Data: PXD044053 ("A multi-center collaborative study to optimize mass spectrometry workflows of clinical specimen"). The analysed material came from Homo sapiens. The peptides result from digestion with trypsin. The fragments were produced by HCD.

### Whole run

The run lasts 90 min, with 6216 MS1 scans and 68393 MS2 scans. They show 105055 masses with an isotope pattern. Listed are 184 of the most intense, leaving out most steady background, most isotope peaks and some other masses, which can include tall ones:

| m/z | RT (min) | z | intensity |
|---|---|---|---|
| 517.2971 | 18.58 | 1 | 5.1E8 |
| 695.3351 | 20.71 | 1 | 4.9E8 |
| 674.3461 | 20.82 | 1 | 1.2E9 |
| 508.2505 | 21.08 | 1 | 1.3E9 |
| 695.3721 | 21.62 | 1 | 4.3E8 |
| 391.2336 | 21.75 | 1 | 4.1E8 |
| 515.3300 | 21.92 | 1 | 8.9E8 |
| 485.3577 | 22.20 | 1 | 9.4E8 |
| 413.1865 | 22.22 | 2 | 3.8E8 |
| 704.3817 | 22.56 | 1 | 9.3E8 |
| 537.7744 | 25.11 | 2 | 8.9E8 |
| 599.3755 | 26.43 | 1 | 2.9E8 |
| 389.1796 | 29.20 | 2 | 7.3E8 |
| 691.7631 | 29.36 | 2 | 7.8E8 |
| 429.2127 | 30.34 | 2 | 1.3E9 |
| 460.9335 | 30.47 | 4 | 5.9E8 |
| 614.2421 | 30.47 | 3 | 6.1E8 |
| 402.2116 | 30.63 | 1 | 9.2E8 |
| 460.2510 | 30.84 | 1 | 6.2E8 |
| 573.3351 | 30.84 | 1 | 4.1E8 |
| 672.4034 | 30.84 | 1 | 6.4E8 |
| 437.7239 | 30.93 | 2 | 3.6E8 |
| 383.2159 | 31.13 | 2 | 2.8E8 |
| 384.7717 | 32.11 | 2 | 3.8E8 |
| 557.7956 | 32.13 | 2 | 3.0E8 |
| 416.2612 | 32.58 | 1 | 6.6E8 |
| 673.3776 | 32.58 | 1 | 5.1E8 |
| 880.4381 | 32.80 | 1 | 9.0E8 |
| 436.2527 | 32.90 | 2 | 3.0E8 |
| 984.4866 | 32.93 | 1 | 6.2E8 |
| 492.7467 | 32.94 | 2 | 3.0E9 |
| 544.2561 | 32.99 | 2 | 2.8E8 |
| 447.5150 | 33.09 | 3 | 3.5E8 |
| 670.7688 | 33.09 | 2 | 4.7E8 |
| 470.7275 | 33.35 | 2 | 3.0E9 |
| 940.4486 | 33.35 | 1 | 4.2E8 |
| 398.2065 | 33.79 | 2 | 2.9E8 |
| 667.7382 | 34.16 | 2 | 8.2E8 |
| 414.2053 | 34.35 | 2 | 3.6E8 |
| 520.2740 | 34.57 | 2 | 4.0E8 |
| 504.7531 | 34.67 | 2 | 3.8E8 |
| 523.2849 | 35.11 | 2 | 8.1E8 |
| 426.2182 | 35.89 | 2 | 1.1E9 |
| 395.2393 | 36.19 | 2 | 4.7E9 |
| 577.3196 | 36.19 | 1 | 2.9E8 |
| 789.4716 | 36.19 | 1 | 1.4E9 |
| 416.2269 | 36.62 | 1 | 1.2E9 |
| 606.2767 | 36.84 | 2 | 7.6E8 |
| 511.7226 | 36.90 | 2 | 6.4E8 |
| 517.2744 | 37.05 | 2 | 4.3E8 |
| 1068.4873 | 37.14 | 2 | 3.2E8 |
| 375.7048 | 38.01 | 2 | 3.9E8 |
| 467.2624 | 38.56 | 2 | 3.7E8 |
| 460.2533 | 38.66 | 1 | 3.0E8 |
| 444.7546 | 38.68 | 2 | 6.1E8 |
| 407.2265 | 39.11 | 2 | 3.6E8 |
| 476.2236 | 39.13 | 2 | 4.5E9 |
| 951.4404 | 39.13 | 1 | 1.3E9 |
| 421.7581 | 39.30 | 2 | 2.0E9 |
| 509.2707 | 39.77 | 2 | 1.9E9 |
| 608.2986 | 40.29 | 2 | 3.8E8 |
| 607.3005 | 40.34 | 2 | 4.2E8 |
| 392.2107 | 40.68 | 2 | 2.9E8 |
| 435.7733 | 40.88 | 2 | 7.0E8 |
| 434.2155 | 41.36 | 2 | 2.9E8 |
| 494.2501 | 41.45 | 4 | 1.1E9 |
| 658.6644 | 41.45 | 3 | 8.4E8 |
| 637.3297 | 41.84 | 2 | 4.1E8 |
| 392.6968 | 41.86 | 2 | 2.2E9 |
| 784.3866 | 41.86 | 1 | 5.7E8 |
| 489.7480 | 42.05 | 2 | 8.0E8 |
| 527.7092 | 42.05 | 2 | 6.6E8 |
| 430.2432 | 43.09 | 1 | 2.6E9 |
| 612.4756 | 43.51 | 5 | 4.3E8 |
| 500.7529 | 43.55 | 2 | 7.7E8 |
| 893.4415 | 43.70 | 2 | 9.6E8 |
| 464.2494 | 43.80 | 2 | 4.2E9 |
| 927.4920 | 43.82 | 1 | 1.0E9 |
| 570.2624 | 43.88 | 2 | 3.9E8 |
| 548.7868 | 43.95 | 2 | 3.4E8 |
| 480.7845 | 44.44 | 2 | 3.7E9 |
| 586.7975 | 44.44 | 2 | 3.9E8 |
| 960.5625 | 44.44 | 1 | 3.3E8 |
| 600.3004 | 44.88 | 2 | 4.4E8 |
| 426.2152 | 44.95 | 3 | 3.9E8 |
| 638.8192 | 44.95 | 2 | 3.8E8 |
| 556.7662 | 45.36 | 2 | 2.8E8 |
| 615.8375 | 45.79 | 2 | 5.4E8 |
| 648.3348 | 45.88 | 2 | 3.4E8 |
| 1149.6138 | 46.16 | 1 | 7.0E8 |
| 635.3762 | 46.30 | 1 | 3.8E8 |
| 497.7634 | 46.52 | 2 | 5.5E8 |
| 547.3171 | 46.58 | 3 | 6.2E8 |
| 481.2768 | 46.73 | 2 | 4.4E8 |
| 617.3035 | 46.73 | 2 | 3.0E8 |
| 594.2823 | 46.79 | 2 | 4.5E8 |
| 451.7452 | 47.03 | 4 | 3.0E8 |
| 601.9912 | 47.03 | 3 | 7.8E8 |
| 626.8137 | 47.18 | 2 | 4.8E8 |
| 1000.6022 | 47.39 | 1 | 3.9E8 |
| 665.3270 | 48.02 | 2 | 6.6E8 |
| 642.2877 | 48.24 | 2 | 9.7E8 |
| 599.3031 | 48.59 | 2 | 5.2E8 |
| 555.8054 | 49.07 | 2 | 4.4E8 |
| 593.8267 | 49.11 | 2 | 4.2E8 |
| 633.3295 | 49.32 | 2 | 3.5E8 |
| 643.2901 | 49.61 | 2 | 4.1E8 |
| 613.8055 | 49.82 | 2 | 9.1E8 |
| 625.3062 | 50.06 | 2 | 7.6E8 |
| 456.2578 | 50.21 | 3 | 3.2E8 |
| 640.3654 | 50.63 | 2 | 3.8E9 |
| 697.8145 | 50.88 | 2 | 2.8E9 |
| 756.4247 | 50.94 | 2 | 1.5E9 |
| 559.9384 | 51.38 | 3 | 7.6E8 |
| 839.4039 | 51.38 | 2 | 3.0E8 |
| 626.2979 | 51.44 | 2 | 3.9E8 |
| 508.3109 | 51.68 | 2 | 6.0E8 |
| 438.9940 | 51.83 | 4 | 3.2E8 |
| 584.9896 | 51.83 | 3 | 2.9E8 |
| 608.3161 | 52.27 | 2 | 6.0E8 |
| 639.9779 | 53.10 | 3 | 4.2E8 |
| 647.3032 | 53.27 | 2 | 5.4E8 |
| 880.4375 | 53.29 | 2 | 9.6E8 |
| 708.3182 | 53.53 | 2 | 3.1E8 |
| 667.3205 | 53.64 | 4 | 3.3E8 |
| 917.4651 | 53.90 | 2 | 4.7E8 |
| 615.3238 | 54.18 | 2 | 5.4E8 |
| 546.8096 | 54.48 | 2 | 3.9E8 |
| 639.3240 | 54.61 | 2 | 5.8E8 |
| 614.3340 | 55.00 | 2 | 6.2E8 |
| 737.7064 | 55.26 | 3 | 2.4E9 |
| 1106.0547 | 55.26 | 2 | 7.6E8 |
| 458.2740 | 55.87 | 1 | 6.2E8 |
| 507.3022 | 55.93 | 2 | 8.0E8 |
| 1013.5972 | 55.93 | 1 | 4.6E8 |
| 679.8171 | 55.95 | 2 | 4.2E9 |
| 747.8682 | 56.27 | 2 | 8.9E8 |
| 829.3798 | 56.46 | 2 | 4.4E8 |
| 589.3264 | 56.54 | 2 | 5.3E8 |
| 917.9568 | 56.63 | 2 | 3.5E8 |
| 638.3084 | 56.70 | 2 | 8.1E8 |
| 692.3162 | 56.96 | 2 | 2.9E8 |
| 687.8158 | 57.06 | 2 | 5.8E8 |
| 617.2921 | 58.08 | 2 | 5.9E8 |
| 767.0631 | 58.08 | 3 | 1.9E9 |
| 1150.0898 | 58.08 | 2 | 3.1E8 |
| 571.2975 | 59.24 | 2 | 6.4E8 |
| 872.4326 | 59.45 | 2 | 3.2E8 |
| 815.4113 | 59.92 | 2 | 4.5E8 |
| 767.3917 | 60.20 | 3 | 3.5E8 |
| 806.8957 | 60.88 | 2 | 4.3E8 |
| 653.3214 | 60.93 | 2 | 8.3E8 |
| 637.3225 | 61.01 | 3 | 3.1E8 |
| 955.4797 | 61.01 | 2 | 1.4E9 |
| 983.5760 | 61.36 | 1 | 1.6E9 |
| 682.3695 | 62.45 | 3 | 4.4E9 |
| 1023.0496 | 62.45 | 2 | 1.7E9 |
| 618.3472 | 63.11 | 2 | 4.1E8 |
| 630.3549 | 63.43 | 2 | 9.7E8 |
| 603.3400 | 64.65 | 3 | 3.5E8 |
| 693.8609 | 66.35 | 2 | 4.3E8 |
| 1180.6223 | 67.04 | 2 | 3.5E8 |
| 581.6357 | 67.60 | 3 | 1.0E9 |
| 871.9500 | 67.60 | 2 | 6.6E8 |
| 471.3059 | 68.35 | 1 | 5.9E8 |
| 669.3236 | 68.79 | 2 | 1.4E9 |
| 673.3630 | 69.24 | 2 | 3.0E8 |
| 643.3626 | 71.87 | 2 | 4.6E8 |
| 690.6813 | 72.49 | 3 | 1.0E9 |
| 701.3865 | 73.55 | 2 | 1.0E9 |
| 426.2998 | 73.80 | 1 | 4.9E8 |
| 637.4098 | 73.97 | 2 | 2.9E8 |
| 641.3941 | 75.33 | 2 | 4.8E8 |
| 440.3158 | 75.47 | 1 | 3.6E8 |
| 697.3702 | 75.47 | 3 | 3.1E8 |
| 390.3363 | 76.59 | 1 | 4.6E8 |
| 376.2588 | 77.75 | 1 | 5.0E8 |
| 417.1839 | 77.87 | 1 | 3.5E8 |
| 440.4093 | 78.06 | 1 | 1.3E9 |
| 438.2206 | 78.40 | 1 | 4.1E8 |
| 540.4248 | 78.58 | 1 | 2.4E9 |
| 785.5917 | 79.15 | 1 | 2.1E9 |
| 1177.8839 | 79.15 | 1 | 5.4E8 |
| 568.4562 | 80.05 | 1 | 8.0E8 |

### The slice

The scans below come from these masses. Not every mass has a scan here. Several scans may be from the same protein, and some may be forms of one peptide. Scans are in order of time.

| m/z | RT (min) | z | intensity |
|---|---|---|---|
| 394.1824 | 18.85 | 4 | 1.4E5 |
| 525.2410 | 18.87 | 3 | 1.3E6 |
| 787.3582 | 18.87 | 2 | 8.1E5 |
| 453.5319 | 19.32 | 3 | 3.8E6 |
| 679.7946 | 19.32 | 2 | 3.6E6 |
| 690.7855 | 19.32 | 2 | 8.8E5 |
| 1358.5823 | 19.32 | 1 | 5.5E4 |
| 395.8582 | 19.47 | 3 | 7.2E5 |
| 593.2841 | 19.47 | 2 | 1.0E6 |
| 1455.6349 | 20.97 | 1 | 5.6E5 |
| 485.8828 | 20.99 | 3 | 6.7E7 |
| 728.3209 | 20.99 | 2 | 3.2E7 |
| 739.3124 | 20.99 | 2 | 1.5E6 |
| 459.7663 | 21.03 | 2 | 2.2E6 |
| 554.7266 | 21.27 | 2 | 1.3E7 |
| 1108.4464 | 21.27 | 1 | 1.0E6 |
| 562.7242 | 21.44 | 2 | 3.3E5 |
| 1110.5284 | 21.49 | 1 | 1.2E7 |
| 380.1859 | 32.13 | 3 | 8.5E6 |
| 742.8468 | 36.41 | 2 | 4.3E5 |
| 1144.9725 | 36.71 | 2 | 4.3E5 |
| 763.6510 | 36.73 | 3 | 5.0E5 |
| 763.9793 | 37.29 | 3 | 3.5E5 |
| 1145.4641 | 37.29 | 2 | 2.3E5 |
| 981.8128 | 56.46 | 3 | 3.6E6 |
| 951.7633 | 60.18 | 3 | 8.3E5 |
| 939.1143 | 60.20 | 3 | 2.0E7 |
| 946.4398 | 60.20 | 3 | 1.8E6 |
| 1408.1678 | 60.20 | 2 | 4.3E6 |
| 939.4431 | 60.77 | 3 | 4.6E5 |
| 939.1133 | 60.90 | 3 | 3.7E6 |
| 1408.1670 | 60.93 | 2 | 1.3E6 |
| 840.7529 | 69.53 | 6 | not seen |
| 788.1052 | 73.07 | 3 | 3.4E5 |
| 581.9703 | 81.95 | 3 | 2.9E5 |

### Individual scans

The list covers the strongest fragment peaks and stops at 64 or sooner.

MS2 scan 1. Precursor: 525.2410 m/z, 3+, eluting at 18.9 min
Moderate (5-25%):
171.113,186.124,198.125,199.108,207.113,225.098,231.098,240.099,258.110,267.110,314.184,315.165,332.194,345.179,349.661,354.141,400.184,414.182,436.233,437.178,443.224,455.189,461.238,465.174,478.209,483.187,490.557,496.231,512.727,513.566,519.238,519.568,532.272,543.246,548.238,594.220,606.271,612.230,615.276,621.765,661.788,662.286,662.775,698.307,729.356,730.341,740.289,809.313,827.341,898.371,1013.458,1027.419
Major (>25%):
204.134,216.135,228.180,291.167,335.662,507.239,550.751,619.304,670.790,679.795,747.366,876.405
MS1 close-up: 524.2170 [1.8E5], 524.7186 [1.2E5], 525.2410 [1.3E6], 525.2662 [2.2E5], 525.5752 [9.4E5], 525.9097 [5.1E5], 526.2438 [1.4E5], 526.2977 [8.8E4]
Peptide candidates:
1. SKEESHEQSAEQGK	confident
Protein: SPARC-like protein 1 (SPARCL1, Q14515)
Assignments: 186.12: y_2-H2O, 198.13: b_2-H2O, 199.11: b_2-NH3, 204.13: y_2, 216.14: b_2, 225.10: int(SH), 240.10: int(EQ-H2O), 258.11: int(EQ), 267.11: int(HE), 314.18: y_3-H2O, 315.17: y_3-NH3, 332.19: y_3, 345.18: b_3, 349.66: b_6^2, 354.14: int(ESH), 414.18: b_7^2, 443.22: y_4-H2O, 461.24: y_4, 478.21: b_8^2, 483.19: int(EESH), 496.23: y_13^3, 507.24: y_9^2, 512.73: b_9-H2O^2, 519.24: precursor-H2O^3, 519.57: precursor-NH3^3, 532.27: y_5, 543.25: b_5-H2O, 548.24: b_10-H2O^2, 550.75: y_10^2, 606.27: y_11-H2O^2, 615.28: y_11^2, 619.30: y_6, 621.77: b_11^2, 670.79: y_12-H2O^2, 679.80: y_12^2, 698.31: b_6, 729.36: y_7-H2O, 730.34: y_7-NH3, 747.37: y_7, 827.34: b_7, 876.41: y_8, 1013.46: y_9

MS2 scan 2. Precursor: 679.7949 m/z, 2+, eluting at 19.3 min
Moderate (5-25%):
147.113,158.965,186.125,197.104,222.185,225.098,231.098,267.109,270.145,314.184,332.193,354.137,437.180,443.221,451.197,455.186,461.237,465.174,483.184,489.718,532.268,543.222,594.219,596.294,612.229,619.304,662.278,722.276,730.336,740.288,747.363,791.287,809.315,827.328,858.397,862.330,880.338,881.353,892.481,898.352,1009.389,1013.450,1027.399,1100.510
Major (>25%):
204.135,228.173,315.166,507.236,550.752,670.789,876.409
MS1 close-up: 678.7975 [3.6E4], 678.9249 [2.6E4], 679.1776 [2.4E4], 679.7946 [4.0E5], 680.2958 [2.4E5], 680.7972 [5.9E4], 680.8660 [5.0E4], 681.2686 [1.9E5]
Relative to scan 1, this peptide measures about 215.13 Da lighter. The peaks in common include scan 1's y_4, y_5, y_6, y_7, y_8, y_9, y_9^2 and y_10^2. Moved by the same mass: that scan's b_6 to 483.18 (b_4 here), b_7 to 612.23 (b_5 here).
Peptide candidates:
1. EESHEQSAEQGK	confident
Protein: SPARC-like protein 1 (SPARCL1, Q14515)
Assignments: 147.11: y_1, 186.13: y_2-H2O, 197.10: int(SH-CO), 204.14: y_2, 225.10: int(SH), 231.10: a_2, 267.11: int(HE), 314.18: y_3-H2O, 315.17: y_3-NH3, 332.19: y_3, 443.22: y_4-H2O, 455.19: a_4, 461.24: y_4, 465.17: b_4-H2O, 483.18: b_4, 507.24: y_9^2, 532.27: y_5, 550.75: y_10^2, 594.22: b_5-H2O, 612.23: b_5, 619.30: y_6, 670.79: precursor-H2O^2, 722.28: b_6-H2O, 730.34: y_7-NH3, 740.29: b_6, 747.36: y_7, 809.32: b_7-H2O, 827.33: b_7, 858.40: y_8-H2O, 876.41: y_8, 880.34: b_8-H2O, 898.35: b_8, 1009.39: b_9-H2O, 1013.45: y_9, 1027.40: b_9, 1100.51: y_10

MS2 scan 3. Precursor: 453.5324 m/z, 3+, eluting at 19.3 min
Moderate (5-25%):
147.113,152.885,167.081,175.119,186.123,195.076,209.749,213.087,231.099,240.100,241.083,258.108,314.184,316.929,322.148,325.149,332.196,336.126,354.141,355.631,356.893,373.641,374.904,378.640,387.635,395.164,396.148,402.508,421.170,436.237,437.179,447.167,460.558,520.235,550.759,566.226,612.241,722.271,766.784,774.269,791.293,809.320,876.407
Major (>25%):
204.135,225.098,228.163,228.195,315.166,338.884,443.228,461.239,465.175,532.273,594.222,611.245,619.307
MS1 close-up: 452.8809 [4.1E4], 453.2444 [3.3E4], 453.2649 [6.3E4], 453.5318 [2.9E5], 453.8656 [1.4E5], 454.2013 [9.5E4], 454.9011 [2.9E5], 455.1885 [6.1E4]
The same neutral mass as scan 2, in a different charge state and at about the same time. Recurring here: that scan's y_1, y_2, y_3, y_4, y_5, y_6, y_8 and y_10^2.
Peptide candidates:
1. EESHEQSAEQGK	confident
Protein: SPARC-like protein 1 (SPARCL1, Q14515)
Assignments: 147.11: y_1, 186.12: y_2-H2O, 204.14: y_2, 231.10: a_2, 241.08: b_2-H2O, 314.18: y_3-H2O, 315.17: y_3-NH3, 332.20: y_3, 354.14: int(ESH), 443.23: y_4-H2O, 461.24: y_4, 465.18: b_4-H2O, 532.27: y_5, 550.76: y_10^2, 594.22: b_5-H2O, 619.31: y_6, 722.27: b_6-H2O, 876.41: y_8

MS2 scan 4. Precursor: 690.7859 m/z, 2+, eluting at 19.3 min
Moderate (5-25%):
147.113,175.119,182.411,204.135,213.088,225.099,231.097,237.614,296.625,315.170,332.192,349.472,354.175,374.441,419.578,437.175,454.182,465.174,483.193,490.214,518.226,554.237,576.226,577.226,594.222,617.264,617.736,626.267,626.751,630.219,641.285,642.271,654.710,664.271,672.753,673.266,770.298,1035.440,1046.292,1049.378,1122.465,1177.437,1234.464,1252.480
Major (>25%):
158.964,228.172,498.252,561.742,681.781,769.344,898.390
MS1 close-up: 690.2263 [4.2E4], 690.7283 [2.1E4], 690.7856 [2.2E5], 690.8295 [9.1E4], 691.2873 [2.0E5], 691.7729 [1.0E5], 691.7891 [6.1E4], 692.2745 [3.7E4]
Against scan 3, the neutral mass is about 21.98 Da heavier. Recurring here: that scan's y_1, y_2 and y_3. Moved by the same mass, divided by the ion's charge: that scan's y_6 to 641.29, y_8 to 898.39, y_10^2 to 561.74.
Peptide candidates:
1. EESHEQSAEQGK + a sodium ion in place of a proton (+21.982 Da) (site open)	probable
Protein: SPARC-like protein 1 (SPARCL1, Q14515)
Assignments: 147.11: y_1, 204.14: y_2, 225.10: int(SH), 231.10: a_2, 315.17: y_3-NH3, 332.19: y_3, 465.17: b_4-H2O, 518.23: y_9^2, 561.74: y_10^2, 594.22: b_5-H2O, 617.26: y_11-H2O^2, 617.74: b_11^2, 626.27: y_11^2, 641.29: y_6, 681.78: precursor-H2O^2, 769.34: y_7, 898.39: y_8, 1035.44: y_9, 1049.38: b_9, 1122.47: y_10, 1177.44: b_10, 1234.46: b_11

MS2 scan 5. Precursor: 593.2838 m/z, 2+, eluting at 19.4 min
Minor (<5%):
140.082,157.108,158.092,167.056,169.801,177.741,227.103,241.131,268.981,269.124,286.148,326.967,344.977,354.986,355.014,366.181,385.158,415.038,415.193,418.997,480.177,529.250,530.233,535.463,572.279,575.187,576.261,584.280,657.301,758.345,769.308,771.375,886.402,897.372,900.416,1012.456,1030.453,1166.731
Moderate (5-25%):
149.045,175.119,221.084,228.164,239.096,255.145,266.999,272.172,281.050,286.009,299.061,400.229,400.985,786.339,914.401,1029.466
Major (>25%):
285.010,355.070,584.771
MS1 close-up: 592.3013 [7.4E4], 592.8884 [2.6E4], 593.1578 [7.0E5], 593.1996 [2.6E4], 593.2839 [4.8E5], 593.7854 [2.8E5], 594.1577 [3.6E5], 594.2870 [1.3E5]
Peptide candidates:
1. REENQEQPR	confident
Protein: SPARC-like protein 1 (SPARCL1, Q14515)
Assignments: 157.11: y_1-H2O, 158.09: y_1-NH3, 175.12: y_1, 255.15: y_2-NH3, 269.12: b_2-NH3, 272.17: y_2, 286.15: b_2, 385.16: b_6-NH3^2, 400.23: y_3, 415.19: b_3, 584.28: precursor-H2O^2, 584.77: precursor-NH3^2, 657.30: b_5, 758.35: a_6, 769.31: b_6-NH3, 771.38: y_6, 786.34: b_6, 886.40: a_7, 897.37: b_7-NH3, 900.42: y_7, 914.40: b_7, 1029.47: y_8

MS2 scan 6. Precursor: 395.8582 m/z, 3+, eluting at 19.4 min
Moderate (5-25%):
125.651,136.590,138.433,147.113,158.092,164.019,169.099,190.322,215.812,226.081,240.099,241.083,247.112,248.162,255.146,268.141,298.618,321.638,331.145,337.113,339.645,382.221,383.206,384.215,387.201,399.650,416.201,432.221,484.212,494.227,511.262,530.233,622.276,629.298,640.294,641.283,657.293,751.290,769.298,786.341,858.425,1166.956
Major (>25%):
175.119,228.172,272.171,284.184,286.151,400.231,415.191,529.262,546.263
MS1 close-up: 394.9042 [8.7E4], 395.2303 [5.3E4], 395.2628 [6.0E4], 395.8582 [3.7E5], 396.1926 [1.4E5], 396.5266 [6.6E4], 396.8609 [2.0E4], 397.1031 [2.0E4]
Same neutral mass as scan 5, at another charge and at about the same time. Recurring here: scan 5's b_2, b_3, b_5, b_6, y_1, y_2 and y_3.
Peptide candidates:
1. REENQEQPR	confident
Protein: SPARC-like protein 1 (SPARCL1, Q14515)
Assignments: 136.59: y_2^2, 158.09: y_1-NH3, 175.12: y_1, 255.15: y_2-NH3, 268.14: b_2-H2O, 272.17: y_2, 286.15: b_2, 382.22: y_3-H2O, 383.21: y_3-NH3, 387.20: a_3, 400.23: y_3, 415.19: b_3, 511.26: y_4-H2O, 629.30: a_5, 640.29: y_5-NH3, 657.29: b_5, 769.30: b_6-NH3, 786.34: b_6

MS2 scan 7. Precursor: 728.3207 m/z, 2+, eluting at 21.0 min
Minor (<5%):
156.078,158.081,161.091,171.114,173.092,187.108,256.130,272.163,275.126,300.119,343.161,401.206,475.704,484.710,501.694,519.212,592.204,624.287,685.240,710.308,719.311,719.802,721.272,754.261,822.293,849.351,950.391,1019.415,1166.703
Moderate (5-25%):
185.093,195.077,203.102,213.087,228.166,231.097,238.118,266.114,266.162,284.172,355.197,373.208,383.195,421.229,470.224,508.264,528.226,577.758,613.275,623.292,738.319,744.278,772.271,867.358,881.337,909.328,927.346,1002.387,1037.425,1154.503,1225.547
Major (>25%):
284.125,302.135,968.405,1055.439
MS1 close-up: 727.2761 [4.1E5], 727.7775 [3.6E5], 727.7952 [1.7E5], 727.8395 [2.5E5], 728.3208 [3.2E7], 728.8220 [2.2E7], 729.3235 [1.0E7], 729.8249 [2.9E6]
Peptide candidates:
1. ETAVSTEDDSHHK	confident
Protein: SPARC-like protein 1 (SPARCL1, Q14515)
Assignments: 171.11: int(AV), 173.09: int(TA), 187.11: int(VS), 203.10: a_2, 213.09: b_2-H2O, 231.10: b_2, 266.16: y_2-H2O, 272.16: int(TAV), 275.13: int(HH), 284.13: b_3-H2O, 284.17: y_2, 302.14: b_3, 373.21: a_4, 383.20: b_4-H2O, 401.21: b_4, 421.23: y_3, 470.22: b_5-H2O, 475.70: y_8-H2O^2, 484.71: y_8^2, 508.26: y_4, 519.21: y_9-H2O^2, 528.23: y_9^2, 577.76: y_10^2, 613.28: y_11^2, 623.29: y_5, 719.31: precursor-H2O^2, 719.80: precursor-NH3^2, 738.32: y_6, 849.35: y_7-H2O, 867.36: y_7, 950.39: y_8-H2O, 968.41: y_8, 1037.43: y_9-H2O, 1055.44: y_9, 1154.50: y_10, 1225.55: y_11

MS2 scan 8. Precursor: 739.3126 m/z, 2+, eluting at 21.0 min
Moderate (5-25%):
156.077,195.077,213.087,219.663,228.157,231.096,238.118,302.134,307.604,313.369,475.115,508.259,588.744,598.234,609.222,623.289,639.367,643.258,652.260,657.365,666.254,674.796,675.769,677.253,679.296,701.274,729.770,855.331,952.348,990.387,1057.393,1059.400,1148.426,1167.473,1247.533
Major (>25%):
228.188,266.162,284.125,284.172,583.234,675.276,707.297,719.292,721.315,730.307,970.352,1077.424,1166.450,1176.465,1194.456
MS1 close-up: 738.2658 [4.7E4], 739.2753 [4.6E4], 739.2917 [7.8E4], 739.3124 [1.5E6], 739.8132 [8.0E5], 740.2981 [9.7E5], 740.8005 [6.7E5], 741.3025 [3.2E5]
Against scan 7, the neutral mass is about 21.98 Da heavier. Shared peaks include that scan's b_2, b_3, y_2, y_4 and y_5. Shifted by that mass, divided by the ion's charge: that scan's y_8 to 990.39, y_9 to 1077.42, y_10^2 to 588.74, y_11 to 1247.53.
Peptide candidates:
1. ETAVSTEDDSHHK and a sodium ion in place of a proton (+21.982 Da), position not fixed by the fragments	probable
Protein: SPARC-like protein 1 (SPARCL1, Q14515)
Assignments: 213.09: b_2-H2O, 231.10: b_2, 266.16: y_2-H2O, 284.13: b_3-H2O, 284.17: y_2, 302.13: b_3, 508.26: y_4, 588.74: y_10^2, 623.29: y_5, 666.25: b_12^2, 674.80: y_12^2, 730.31: precursor-H2O^2, 855.33: b_8, 952.35: b_9-H2O, 970.35: b_9, 990.39: y_8, 1057.39: b_10, 1059.40: y_9-H2O, 1077.42: y_9, 1166.45: a_11, 1176.47: b_11-H2O, 1194.46: b_11, 1247.53: y_11

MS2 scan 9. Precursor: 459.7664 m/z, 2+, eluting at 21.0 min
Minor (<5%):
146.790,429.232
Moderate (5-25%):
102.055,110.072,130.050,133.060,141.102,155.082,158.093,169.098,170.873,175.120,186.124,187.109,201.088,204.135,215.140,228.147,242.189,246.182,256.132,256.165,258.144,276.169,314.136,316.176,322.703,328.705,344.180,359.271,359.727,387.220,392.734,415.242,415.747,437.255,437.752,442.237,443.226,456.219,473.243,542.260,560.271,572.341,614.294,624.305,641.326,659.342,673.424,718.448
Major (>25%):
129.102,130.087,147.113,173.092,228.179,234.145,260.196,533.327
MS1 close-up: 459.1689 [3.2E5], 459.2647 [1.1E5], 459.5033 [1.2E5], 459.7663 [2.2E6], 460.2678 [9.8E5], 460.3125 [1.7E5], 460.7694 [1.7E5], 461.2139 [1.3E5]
Peptide candidates:
1. AEK(+57.02)SSVLK	probable
Protein: SPARC-like protein 1 (SPARCL1, Q14515)
Assignments: 102.06: imm(E), 129.10: y_1-H2O, 130.09: y_1-NH3, 147.11: y_1, 169.10: int(SV-H2O), 173.09: a_2, 187.11: int(SV), 201.09: b_2, 215.14: y_4-NH3^2, 242.19: y_2-H2O, 260.20: y_2, 359.27: y_3, 359.73: y_6^2, 415.24: y_7-H2O^2, 415.75: y_7-H2O^2 isotope, 473.24: b_4, 533.33: y_5, 542.26: b_5-H2O, 560.27: b_5, 641.33: b_6-H2O, 659.34: b_6, 718.45: y_6

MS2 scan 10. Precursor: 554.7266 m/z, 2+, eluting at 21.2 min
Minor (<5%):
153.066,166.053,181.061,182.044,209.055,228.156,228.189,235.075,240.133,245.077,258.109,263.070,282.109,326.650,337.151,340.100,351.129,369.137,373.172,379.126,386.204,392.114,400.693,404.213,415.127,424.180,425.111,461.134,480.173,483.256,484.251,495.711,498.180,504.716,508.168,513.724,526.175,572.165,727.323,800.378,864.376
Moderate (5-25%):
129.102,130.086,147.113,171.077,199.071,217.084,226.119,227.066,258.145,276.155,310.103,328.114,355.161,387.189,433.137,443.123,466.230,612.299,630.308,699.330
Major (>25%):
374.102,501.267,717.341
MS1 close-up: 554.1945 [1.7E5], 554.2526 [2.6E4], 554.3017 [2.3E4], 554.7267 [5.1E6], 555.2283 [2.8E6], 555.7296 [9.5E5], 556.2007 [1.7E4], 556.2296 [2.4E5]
Peptide candidates:
1. EDM(+15.99)SEPQEK	confident
Protein: SPARC-like protein 1 (SPARCL1, Q14515)
Assignments: 129.10: y_1-H2O, 130.09: y_1-NH3, 147.11: y_1, 217.08: a_2, 226.12: int(PQ), 227.07: b_2-H2O, 235.08: int(M(+15.99)S), 245.08: b_2, 258.11: int(QE), 258.15: y_2-H2O, 263.07: int(DM(+15.99)), 276.16: y_2, 328.11: b_3-CH4SO, 337.15: int(EPQ-H2O), 355.16: int(EPQ), 374.10: b_3-H2O, 386.20: y_3-H2O, 387.19: y_3-NH3, 392.11: b_3, 404.21: y_3, 424.18: y_7-NH3^2, 461.13: b_4-H2O, 483.26: y_4-H2O, 501.27: y_4, 612.30: y_5-H2O, 630.31: y_5, 699.33: y_6-H2O, 717.34: y_6, 800.38: y_7-CH4SO, 864.38: y_7

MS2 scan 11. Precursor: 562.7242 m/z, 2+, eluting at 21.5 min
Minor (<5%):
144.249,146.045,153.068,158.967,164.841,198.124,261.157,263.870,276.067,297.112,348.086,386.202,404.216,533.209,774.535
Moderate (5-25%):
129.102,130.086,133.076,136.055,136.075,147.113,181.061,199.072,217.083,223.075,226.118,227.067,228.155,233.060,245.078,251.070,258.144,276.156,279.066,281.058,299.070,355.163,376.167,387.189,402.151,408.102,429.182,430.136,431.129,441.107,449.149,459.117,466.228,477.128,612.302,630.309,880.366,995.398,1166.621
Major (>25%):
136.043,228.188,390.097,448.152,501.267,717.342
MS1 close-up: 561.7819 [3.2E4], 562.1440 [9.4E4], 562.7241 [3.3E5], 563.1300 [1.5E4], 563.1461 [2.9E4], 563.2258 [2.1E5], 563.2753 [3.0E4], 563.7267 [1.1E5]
Compared with scan 10, this peptide measures about 16.00 Da heavier. Shared peaks include that scan's b_2, y_1, y_2, y_3, y_4, y_5 and y_6. Shifted by that mass: that scan's b_3 to 408.10, y_7 to 880.37.
Peptide candidates:
1. EDM(+31.99)SEPQEK	probable
Protein: SPARC-like protein 1 (SPARCL1, Q14515)
Assignments: 129.10: y_1-H2O, 130.09: y_1-NH3, 147.11: y_1, 198.12: int(PQ-CO), 217.08: a_2, 223.08: int(M(+31.99)S-CO), 226.12: int(PQ), 227.07: b_2-H2O, 233.06: int(M(+31.99)S-H2O), 245.08: b_2, 251.07: int(M(+31.99)S), 258.14: y_2-H2O, 276.16: y_2, 279.07: int(DM(+31.99)), 355.16: int(EPQ), 386.20: y_3-H2O, 387.19: y_3-NH3, 390.10: b_3-H2O, 404.22: y_3, 408.10: b_3, 477.13: b_4-H2O, 501.27: y_4, 612.30: y_5-H2O, 630.31: y_5, 717.34: y_6, 880.37: y_7, 995.40: y_8

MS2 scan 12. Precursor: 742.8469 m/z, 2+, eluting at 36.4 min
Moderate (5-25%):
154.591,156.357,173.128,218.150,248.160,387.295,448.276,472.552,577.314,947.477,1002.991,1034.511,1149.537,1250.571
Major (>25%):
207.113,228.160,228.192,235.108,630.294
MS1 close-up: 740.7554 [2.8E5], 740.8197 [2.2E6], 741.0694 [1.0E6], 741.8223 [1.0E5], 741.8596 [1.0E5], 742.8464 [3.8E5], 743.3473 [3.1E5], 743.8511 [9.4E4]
Peptide candidates:
1. SFTDSNQQESITK	confident
Protein: SPARC-like protein 1 (SPARCL1, Q14515)
Assignments: 207.11: a_2, 235.11: b_2, 248.16: y_2, 448.28: y_4, 577.31: y_5, 947.48: y_8, 1034.51: y_9, 1149.54: y_10

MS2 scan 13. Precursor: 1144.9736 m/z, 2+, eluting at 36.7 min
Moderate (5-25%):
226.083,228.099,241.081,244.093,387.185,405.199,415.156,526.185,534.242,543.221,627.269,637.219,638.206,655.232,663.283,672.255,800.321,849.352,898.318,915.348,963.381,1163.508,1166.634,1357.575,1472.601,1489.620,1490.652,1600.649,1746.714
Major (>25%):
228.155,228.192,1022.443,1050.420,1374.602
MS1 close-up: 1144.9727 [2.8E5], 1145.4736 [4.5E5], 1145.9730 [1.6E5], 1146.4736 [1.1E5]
Peptide candidates:
1. DQGNQEQDPNISNGEEEEEK	confident
Protein: SPARC-like protein 1 (SPARCL1, Q14515)
Assignments: 226.08: b_2-H2O, 244.09: b_2, 387.19: y_3-H2O, 405.20: y_3, 415.16: b_4, 526.19: b_5-NH3, 534.24: y_4, 543.22: b_5, 655.23: b_6-NH3, 663.28: y_5, 672.26: b_6, 800.32: b_7, 849.35: y_7, 898.32: b_8-NH3, 915.35: b_8, 963.38: y_8, 1050.42: y_9, 1163.51: y_10, 1357.58: y_12-NH3, 1374.60: y_12, 1472.60: y_13-NH3, 1489.62: y_13, 1600.65: y_14-NH3, 1746.71: y_15

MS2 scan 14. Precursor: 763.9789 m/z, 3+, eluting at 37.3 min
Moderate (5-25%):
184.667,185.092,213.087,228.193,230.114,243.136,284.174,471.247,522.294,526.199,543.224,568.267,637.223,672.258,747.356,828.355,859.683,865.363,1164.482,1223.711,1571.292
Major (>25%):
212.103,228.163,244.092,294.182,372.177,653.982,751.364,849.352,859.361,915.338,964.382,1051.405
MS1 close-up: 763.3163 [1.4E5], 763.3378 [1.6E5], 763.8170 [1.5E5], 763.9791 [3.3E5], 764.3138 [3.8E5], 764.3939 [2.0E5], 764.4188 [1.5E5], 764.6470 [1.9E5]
Against scan 13, the neutral mass is about 0.98 Da heavier. Recurring here: that scan's b_2, b_5, b_6, b_8 and y_7. Shifted by that mass: scan 13's y_8 to 964.38, y_9 to 1051.41, y_10 to 1164.48.
Peptide candidates:
1. DQGNQEQDPNISN(+0.98)GEEEEEK	probable
Protein: SPARC-like protein 1 (SPARCL1, Q14515)
Assignments: 244.09: b_2, 526.20: y_9^2, 543.22: b_5, 672.26: b_6, 849.35: y_7, 865.36: y_15-H2O^2, 915.34: b_8, 964.38: y_8, 1051.41: y_9, 1164.48: y_10

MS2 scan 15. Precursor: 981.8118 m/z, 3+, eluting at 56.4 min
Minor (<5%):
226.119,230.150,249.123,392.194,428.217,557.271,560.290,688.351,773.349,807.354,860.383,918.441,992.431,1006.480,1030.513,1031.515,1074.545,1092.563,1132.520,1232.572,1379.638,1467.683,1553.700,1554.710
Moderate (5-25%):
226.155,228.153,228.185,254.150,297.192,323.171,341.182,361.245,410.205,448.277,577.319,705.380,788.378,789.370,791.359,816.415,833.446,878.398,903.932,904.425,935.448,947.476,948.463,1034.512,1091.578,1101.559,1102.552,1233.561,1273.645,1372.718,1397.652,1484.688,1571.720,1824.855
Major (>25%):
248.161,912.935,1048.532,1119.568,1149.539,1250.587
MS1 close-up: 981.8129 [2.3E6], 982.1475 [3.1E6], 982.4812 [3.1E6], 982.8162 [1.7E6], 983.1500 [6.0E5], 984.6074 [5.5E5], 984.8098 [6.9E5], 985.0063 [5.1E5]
Against scan 12, this peptide measures about 1458.73 Da heavier. The peaks in common include that scan's y_2, y_4, y_5, y_8, y_9 and y_10.
Peptide candidates:
1. KLSENTDFLAPGVSSFTDSNQQESITK	confident
Protein: SPARC-like protein 1 (SPARCL1, Q14515)
Assignments: 226.12: int(APG), 230.15: y_2-H2O, 248.16: y_2, 249.12: int(FT), 254.15: int(PGV), 341.18: int(PGVS), 361.25: y_3, 428.22: int(PGVSS), 448.28: y_4, 560.29: b_10^2, 577.32: y_5, 688.35: y_6-NH3, 705.38: y_6, 788.38: b_7, 816.42: y_7-NH3, 903.93: y_17-H2O^2, 904.43: y_17-NH3^2, 912.94: y_17^2, 935.45: b_8, 947.48: y_8, 1030.51: b_9-H2O, 1031.52: b_9-NH3, 1034.51: y_9, 1048.53: b_9, 1091.58: a_10, 1101.56: b_10-H2O, 1102.55: b_10-NH3, 1119.57: b_10, 1132.52: y_10-NH3, 1149.54: y_10, 1232.57: y_11-H2O, 1233.56: y_11-NH3, 1250.59: y_11, 1273.65: b_12, 1372.72: b_13, 1379.64: y_12-H2O, 1397.65: y_12, 1484.69: y_13, 1553.70: y_14-H2O, 1554.71: y_14-H2O isotope, 1571.72: y_14, 1824.86: y_17

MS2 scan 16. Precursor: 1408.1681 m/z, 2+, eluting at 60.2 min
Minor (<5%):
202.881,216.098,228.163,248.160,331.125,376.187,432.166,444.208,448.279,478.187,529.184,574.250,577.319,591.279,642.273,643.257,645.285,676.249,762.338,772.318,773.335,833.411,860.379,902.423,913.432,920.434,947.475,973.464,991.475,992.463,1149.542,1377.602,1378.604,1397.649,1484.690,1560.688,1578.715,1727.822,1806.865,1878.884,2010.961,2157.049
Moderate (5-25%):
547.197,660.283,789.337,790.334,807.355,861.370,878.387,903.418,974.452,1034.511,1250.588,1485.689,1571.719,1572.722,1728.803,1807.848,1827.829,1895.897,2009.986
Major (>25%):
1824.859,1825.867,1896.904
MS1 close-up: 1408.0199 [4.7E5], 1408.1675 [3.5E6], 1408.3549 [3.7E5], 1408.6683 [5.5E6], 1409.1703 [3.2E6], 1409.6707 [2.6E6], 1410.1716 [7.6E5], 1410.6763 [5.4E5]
Compared with scan 15, this peptide measures about 128.09 Da lighter. The peaks in common include that scan's y_8, y_9, y_10, y_11, y_12, y_13, y_14 and y_17. Moved by the same mass: scan 15's b_7 to 660.28 (b_6 here), b_8 to 807.36 (b_7 here), b_9 to 920.43 (b_8 here), b_10 to 991.48 (b_9 here).
Peptide candidates:
1. LSENTDFLAPGVSSFTDSNQQESITK	confident
Protein: SPARC-like protein 1 (SPARCL1, Q14515)
Assignments: 216.10: int(NT), 248.16: y_2, 331.13: int(SEN), 376.19: int(DFL), 444.21: b_4, 448.28: y_4, 577.32: y_5, 642.27: b_6-H2O, 643.26: b_6-NH3, 660.28: b_6, 789.34: b_7-H2O, 790.33: b_7-NH3, 807.36: b_7, 902.42: b_8-H2O, 903.42: b_8-NH3, 920.43: b_8, 947.48: y_8, 973.46: b_9-H2O, 974.45: b_9-NH3, 991.48: b_9, 1034.51: y_9, 1149.54: y_10, 1250.59: y_11, 1397.65: y_12, 1484.69: y_13, 1485.69: y_13 isotope, 1571.72: y_14, 1572.72: y_14 isotope, 1727.82: y_16, 1806.87: y_17-H2O, 1807.85: y_17-NH3, 1824.86: y_17, 1825.87: y_17 isotope, 1878.88: y_18-NH3, 1895.90: y_18, 1896.90: y_18 isotope

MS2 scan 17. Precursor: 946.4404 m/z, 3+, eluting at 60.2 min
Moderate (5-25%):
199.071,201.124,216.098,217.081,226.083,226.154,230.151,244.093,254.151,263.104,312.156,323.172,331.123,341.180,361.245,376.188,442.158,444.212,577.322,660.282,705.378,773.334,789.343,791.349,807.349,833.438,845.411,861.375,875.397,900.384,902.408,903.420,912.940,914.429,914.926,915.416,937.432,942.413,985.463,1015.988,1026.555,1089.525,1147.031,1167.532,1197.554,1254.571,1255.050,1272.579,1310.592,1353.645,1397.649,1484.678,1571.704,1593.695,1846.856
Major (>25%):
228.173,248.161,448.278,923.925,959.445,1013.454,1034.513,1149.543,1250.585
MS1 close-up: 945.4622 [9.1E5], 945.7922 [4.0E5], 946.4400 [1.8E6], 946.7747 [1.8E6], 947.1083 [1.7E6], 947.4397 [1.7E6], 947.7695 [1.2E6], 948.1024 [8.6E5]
Peptide candidates: no peptide assigned

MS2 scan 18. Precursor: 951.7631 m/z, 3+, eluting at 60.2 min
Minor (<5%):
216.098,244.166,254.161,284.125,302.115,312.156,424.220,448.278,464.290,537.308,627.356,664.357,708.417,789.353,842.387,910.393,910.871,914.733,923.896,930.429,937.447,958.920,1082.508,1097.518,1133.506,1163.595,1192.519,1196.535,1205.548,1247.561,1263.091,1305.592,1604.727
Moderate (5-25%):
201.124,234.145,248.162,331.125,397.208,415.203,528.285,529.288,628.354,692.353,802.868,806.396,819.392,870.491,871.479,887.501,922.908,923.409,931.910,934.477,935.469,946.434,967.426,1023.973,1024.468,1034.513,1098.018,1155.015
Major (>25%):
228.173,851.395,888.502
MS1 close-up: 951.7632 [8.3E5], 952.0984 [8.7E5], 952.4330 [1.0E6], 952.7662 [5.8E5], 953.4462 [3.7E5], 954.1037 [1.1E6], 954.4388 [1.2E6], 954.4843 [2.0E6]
Peptide candidates:
1. LSENTDFLAPGVSSFTDSNQQESITK and a calcium ion in place of two protons (+37.947 Da), position not fixed by the fragments	possible
Protein: SPARC-like protein 1 (SPARCL1, Q14515), if the peptide is right
Assignments: 201.12: b_2, 248.16: y_2, 312.16: b_3-H2O, 448.28: y_4, 789.35: b_7-H2O, 922.91: y_17-H2O^2, 923.41: y_17-NH3^2, 931.91: y_17^2, 958.92: y_18-NH3^2, 967.43: y_18^2, 1023.97: y_19^2, 1024.47: y_19^2 isotope, 1034.51: y_9, 1097.52: y_20^2, 1155.02: y_21^2, 1196.54: y_22-H2O^2, 1205.55: y_22^2

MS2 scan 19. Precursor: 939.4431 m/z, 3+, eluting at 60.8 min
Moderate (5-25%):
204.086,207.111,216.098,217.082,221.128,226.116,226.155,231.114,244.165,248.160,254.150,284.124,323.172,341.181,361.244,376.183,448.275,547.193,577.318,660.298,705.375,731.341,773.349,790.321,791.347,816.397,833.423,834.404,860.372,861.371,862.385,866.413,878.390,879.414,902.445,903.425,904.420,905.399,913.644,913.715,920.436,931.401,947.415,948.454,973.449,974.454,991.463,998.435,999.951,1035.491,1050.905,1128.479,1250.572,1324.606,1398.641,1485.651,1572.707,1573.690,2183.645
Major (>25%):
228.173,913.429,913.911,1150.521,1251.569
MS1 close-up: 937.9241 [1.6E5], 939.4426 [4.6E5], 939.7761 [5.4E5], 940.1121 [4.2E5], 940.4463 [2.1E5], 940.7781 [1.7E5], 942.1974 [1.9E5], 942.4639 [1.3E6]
Relative to scan 16, the neutral mass is about 0.99 Da heavier. Recurring here: scan 16's b_8, b_9, y_2, y_4 and y_5. Moved by the same mass: scan 16's y_8 to 948.45, y_9 to 1035.49, y_10 to 1150.52, y_11 to 1251.57, y_12 to 1398.64.
Peptide candidates:
1. LSENTDFLAPGVSSFTDSN(+0.98)QQESITK	probable
2. LSENTDFLAPGVSSFTDSNQ(+0.98)QESITK	unlikely
Protein: SPARC-like protein 1 (SPARCL1, Q14515)
Assignments, assuming the first: 216.10: int(NT), 217.08: int(SE), 226.12: int(APG), 248.16: y_2, 254.15: int(PGV), 341.18: int(PGVS), 361.24: y_3, 376.18: int(DFL), 448.28: y_4, 577.32: y_5, 705.38: y_6, 790.32: b_7-NH3, 816.40: y_7-NH3, 833.42: y_7, 904.42: y_17-H2O^2, 913.43: y_17^2, 920.44: b_8, 948.45: y_8, 973.45: b_9-H2O, 974.45: b_9-NH3, 991.46: b_9, 1035.49: y_9, 1150.52: y_10, 1251.57: y_11, 1398.64: y_12, 1485.65: y_13, 1572.71: y_14

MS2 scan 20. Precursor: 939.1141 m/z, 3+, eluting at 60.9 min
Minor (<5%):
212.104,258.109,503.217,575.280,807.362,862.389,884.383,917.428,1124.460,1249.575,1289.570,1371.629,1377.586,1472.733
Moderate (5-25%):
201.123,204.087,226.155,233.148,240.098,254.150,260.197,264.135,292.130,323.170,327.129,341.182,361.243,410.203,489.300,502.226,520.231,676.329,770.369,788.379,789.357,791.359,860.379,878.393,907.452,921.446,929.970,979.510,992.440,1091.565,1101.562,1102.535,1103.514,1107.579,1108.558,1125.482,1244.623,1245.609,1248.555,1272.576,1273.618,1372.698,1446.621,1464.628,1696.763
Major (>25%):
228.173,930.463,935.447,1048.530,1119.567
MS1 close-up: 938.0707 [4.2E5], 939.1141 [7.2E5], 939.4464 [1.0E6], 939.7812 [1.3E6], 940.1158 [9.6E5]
Compared with scan 15, this peptide measures about 128.09 Da lighter. The peaks in common include that scan's b_7, b_8, b_9, b_10 and b_13. Moved by the same mass: scan 15's y_3 to 233.15 (y_2 here), y_17 to 1696.76 (y_16 here).
Peptide candidates:
1. KLSENTDFLAPGVSSFTDSNQQESIT	probable
Protein: SPARC-like protein 1 (SPARCL1, Q14515)
Assignments: 233.15: y_2, 254.15: int(PGV), 341.18: int(PGVS), 575.28: int(PGVSSF), 770.37: b_7-H2O, 788.38: b_7, 907.45: a_8, 917.43: b_8-H2O, 935.45: b_8, 1048.53: b_9, 1091.57: a_10, 1101.56: b_10-H2O, 1102.54: b_10-NH3, 1119.57: b_10, 1372.70: b_13, 1696.76: y_16

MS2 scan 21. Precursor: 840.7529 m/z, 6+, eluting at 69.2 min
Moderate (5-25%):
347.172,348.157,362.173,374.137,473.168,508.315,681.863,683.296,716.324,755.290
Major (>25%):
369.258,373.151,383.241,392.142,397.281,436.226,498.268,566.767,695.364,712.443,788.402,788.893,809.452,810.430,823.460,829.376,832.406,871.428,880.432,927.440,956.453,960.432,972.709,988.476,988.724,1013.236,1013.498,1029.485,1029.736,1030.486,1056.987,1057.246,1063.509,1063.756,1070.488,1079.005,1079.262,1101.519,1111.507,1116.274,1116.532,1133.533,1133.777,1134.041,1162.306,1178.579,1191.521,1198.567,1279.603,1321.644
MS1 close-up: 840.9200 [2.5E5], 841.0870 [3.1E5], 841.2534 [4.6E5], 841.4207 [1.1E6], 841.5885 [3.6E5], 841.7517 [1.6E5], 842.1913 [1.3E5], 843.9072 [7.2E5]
Peptide candidates: unassigned

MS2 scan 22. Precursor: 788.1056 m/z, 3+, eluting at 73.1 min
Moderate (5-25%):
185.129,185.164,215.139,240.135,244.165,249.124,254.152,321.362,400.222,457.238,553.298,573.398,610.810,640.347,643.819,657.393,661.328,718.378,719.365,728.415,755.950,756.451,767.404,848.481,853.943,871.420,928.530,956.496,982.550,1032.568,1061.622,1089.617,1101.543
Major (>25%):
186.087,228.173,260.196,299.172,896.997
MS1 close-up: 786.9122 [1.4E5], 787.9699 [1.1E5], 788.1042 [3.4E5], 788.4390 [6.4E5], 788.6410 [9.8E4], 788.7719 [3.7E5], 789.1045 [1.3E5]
Peptide candidates:
1. NALTGLPPGLFQASATLDTLVLK with a sodium ion in place of a proton (+21.982 Da); the site is not settled	possible
Protein: Leucine-rich alpha-2-glycoprotein (LRG1, P02750), if the peptide is right
Assignments: 185.13: int(AL), 186.09: b_2, 215.14: int(LT), 260.20: y_2, 299.17: b_3, 400.22: b_4, 457.24: b_5, 553.30: b_6-NH3, 573.40: y_5, 640.35: int(PPGLFQ), 848.48: y_16^2, 897.00: y_17^2, 1032.57: y_20^2

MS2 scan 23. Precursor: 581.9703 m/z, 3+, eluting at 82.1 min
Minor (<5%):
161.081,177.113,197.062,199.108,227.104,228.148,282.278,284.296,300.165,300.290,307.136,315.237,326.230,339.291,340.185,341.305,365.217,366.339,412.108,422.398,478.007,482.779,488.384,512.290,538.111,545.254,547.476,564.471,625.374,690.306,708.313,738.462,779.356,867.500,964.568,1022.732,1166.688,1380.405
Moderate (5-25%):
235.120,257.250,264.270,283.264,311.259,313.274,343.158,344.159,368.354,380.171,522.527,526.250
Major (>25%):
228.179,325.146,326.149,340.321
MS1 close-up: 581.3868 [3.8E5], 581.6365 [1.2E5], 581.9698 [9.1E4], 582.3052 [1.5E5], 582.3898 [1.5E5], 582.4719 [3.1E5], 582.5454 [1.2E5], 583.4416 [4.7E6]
Peptide candidates: no confident match
Some peaks fit a peptide that may have been co-isolated: HPYFYAPELLFFAK/3 at m/z 581.64, with 235.12: b_2, 365.22: y_3, 512.29: y_4, 545.25: b_4, 625.37: y_5, 708.31: b_5, 779.36: b_6, 867.50: y_7

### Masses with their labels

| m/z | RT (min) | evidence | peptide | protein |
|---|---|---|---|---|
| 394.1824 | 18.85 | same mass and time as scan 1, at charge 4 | SKEESHEQSAEQGK | SPARCL1 |
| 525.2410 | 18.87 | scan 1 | SKEESHEQSAEQGK | SPARCL1 |
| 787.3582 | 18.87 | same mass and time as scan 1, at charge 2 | SKEESHEQSAEQGK | SPARCL1 |
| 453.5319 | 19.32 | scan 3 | EESHEQSAEQGK | SPARCL1 |
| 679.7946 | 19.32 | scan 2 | EESHEQSAEQGK | SPARCL1 |
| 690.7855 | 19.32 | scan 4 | EESHEQSAEQGK with a sodium ion in place of a proton (+21.982 Da); the site is not settled | SPARCL1 |
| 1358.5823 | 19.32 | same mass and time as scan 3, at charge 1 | EESHEQSAEQGK | SPARCL1 |
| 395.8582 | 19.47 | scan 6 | REENQEQPR | SPARCL1 |
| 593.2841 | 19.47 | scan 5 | REENQEQPR | SPARCL1 |
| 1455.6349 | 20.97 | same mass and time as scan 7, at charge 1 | ETAVSTEDDSHHK | SPARCL1 |
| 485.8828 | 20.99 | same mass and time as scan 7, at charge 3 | ETAVSTEDDSHHK | SPARCL1 |
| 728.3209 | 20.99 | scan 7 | ETAVSTEDDSHHK | SPARCL1 |
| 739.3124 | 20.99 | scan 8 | ETAVSTEDDSHHK, carrying a sodium ion in place of a proton (+21.982 Da) at an undetermined site | SPARCL1 |
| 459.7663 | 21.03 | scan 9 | AEK(+57.02)SSVLK | SPARCL1 |
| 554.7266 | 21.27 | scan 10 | EDM(+15.99)SEPQEK | SPARCL1 |
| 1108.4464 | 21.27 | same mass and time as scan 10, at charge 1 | EDM(+15.99)SEPQEK | SPARCL1 |
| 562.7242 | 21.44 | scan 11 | EDM(+31.99)SEPQEK | SPARCL1 |
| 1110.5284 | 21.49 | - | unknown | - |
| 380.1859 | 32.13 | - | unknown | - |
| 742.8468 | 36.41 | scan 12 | SFTDSNQQESITK | SPARCL1 |
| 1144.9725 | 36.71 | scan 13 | DQGNQEQDPNISNGEEEEEK | SPARCL1 |
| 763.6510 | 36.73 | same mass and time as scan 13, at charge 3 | DQGNQEQDPNISNGEEEEEK | SPARCL1 |
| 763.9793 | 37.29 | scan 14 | DQGNQEQDPNISN(+0.98)GEEEEEK | SPARCL1 |
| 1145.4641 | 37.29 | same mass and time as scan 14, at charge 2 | DQGNQEQDPNISN(+0.98)GEEEEEK | SPARCL1 |
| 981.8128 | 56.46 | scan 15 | KLSENTDFLAPGVSSFTDSNQQESITK | SPARCL1 |
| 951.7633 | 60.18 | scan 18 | LSENTDFLAPGVSSFTDSNQQESITK + a calcium ion in place of two protons (+37.947 Da) (site open) (only a guess) | SPARCL1, if the peptide is right |
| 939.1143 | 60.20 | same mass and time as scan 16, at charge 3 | LSENTDFLAPGVSSFTDSNQQESITK | SPARCL1 |
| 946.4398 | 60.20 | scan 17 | unknown | - |
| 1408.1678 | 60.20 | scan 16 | LSENTDFLAPGVSSFTDSNQQESITK | SPARCL1 |
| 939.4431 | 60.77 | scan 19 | LSENTDFLAPGVSSFTDSN(+0.98)QQESITK (site uncertain) | SPARCL1 |
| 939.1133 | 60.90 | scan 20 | KLSENTDFLAPGVSSFTDSNQQESIT | SPARCL1 |
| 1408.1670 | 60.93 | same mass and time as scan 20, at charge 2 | KLSENTDFLAPGVSSFTDSNQQESIT | SPARCL1 |
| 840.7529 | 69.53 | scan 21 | unknown | - |
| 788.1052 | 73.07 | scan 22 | NALTGLPPGLFQASATLDTLVLK with a sodium ion in place of a proton (+21.982 Da); the site is not settled (only a guess) | LRG1, if the peptide is right |
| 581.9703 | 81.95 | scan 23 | unknown | - |

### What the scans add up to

- Scans 1, 2, 3, 4, 5, 6, 7, 8, 9, 10, 11, 12, 13, 14, 15, 16, 19 and 20: 11 peptides of SPARC-like protein 1 (SPARCL1, Q14515). These scans cover residues 55-89, 124-168 and 187-206 of its 664 residues. Scan 18 may belong here too.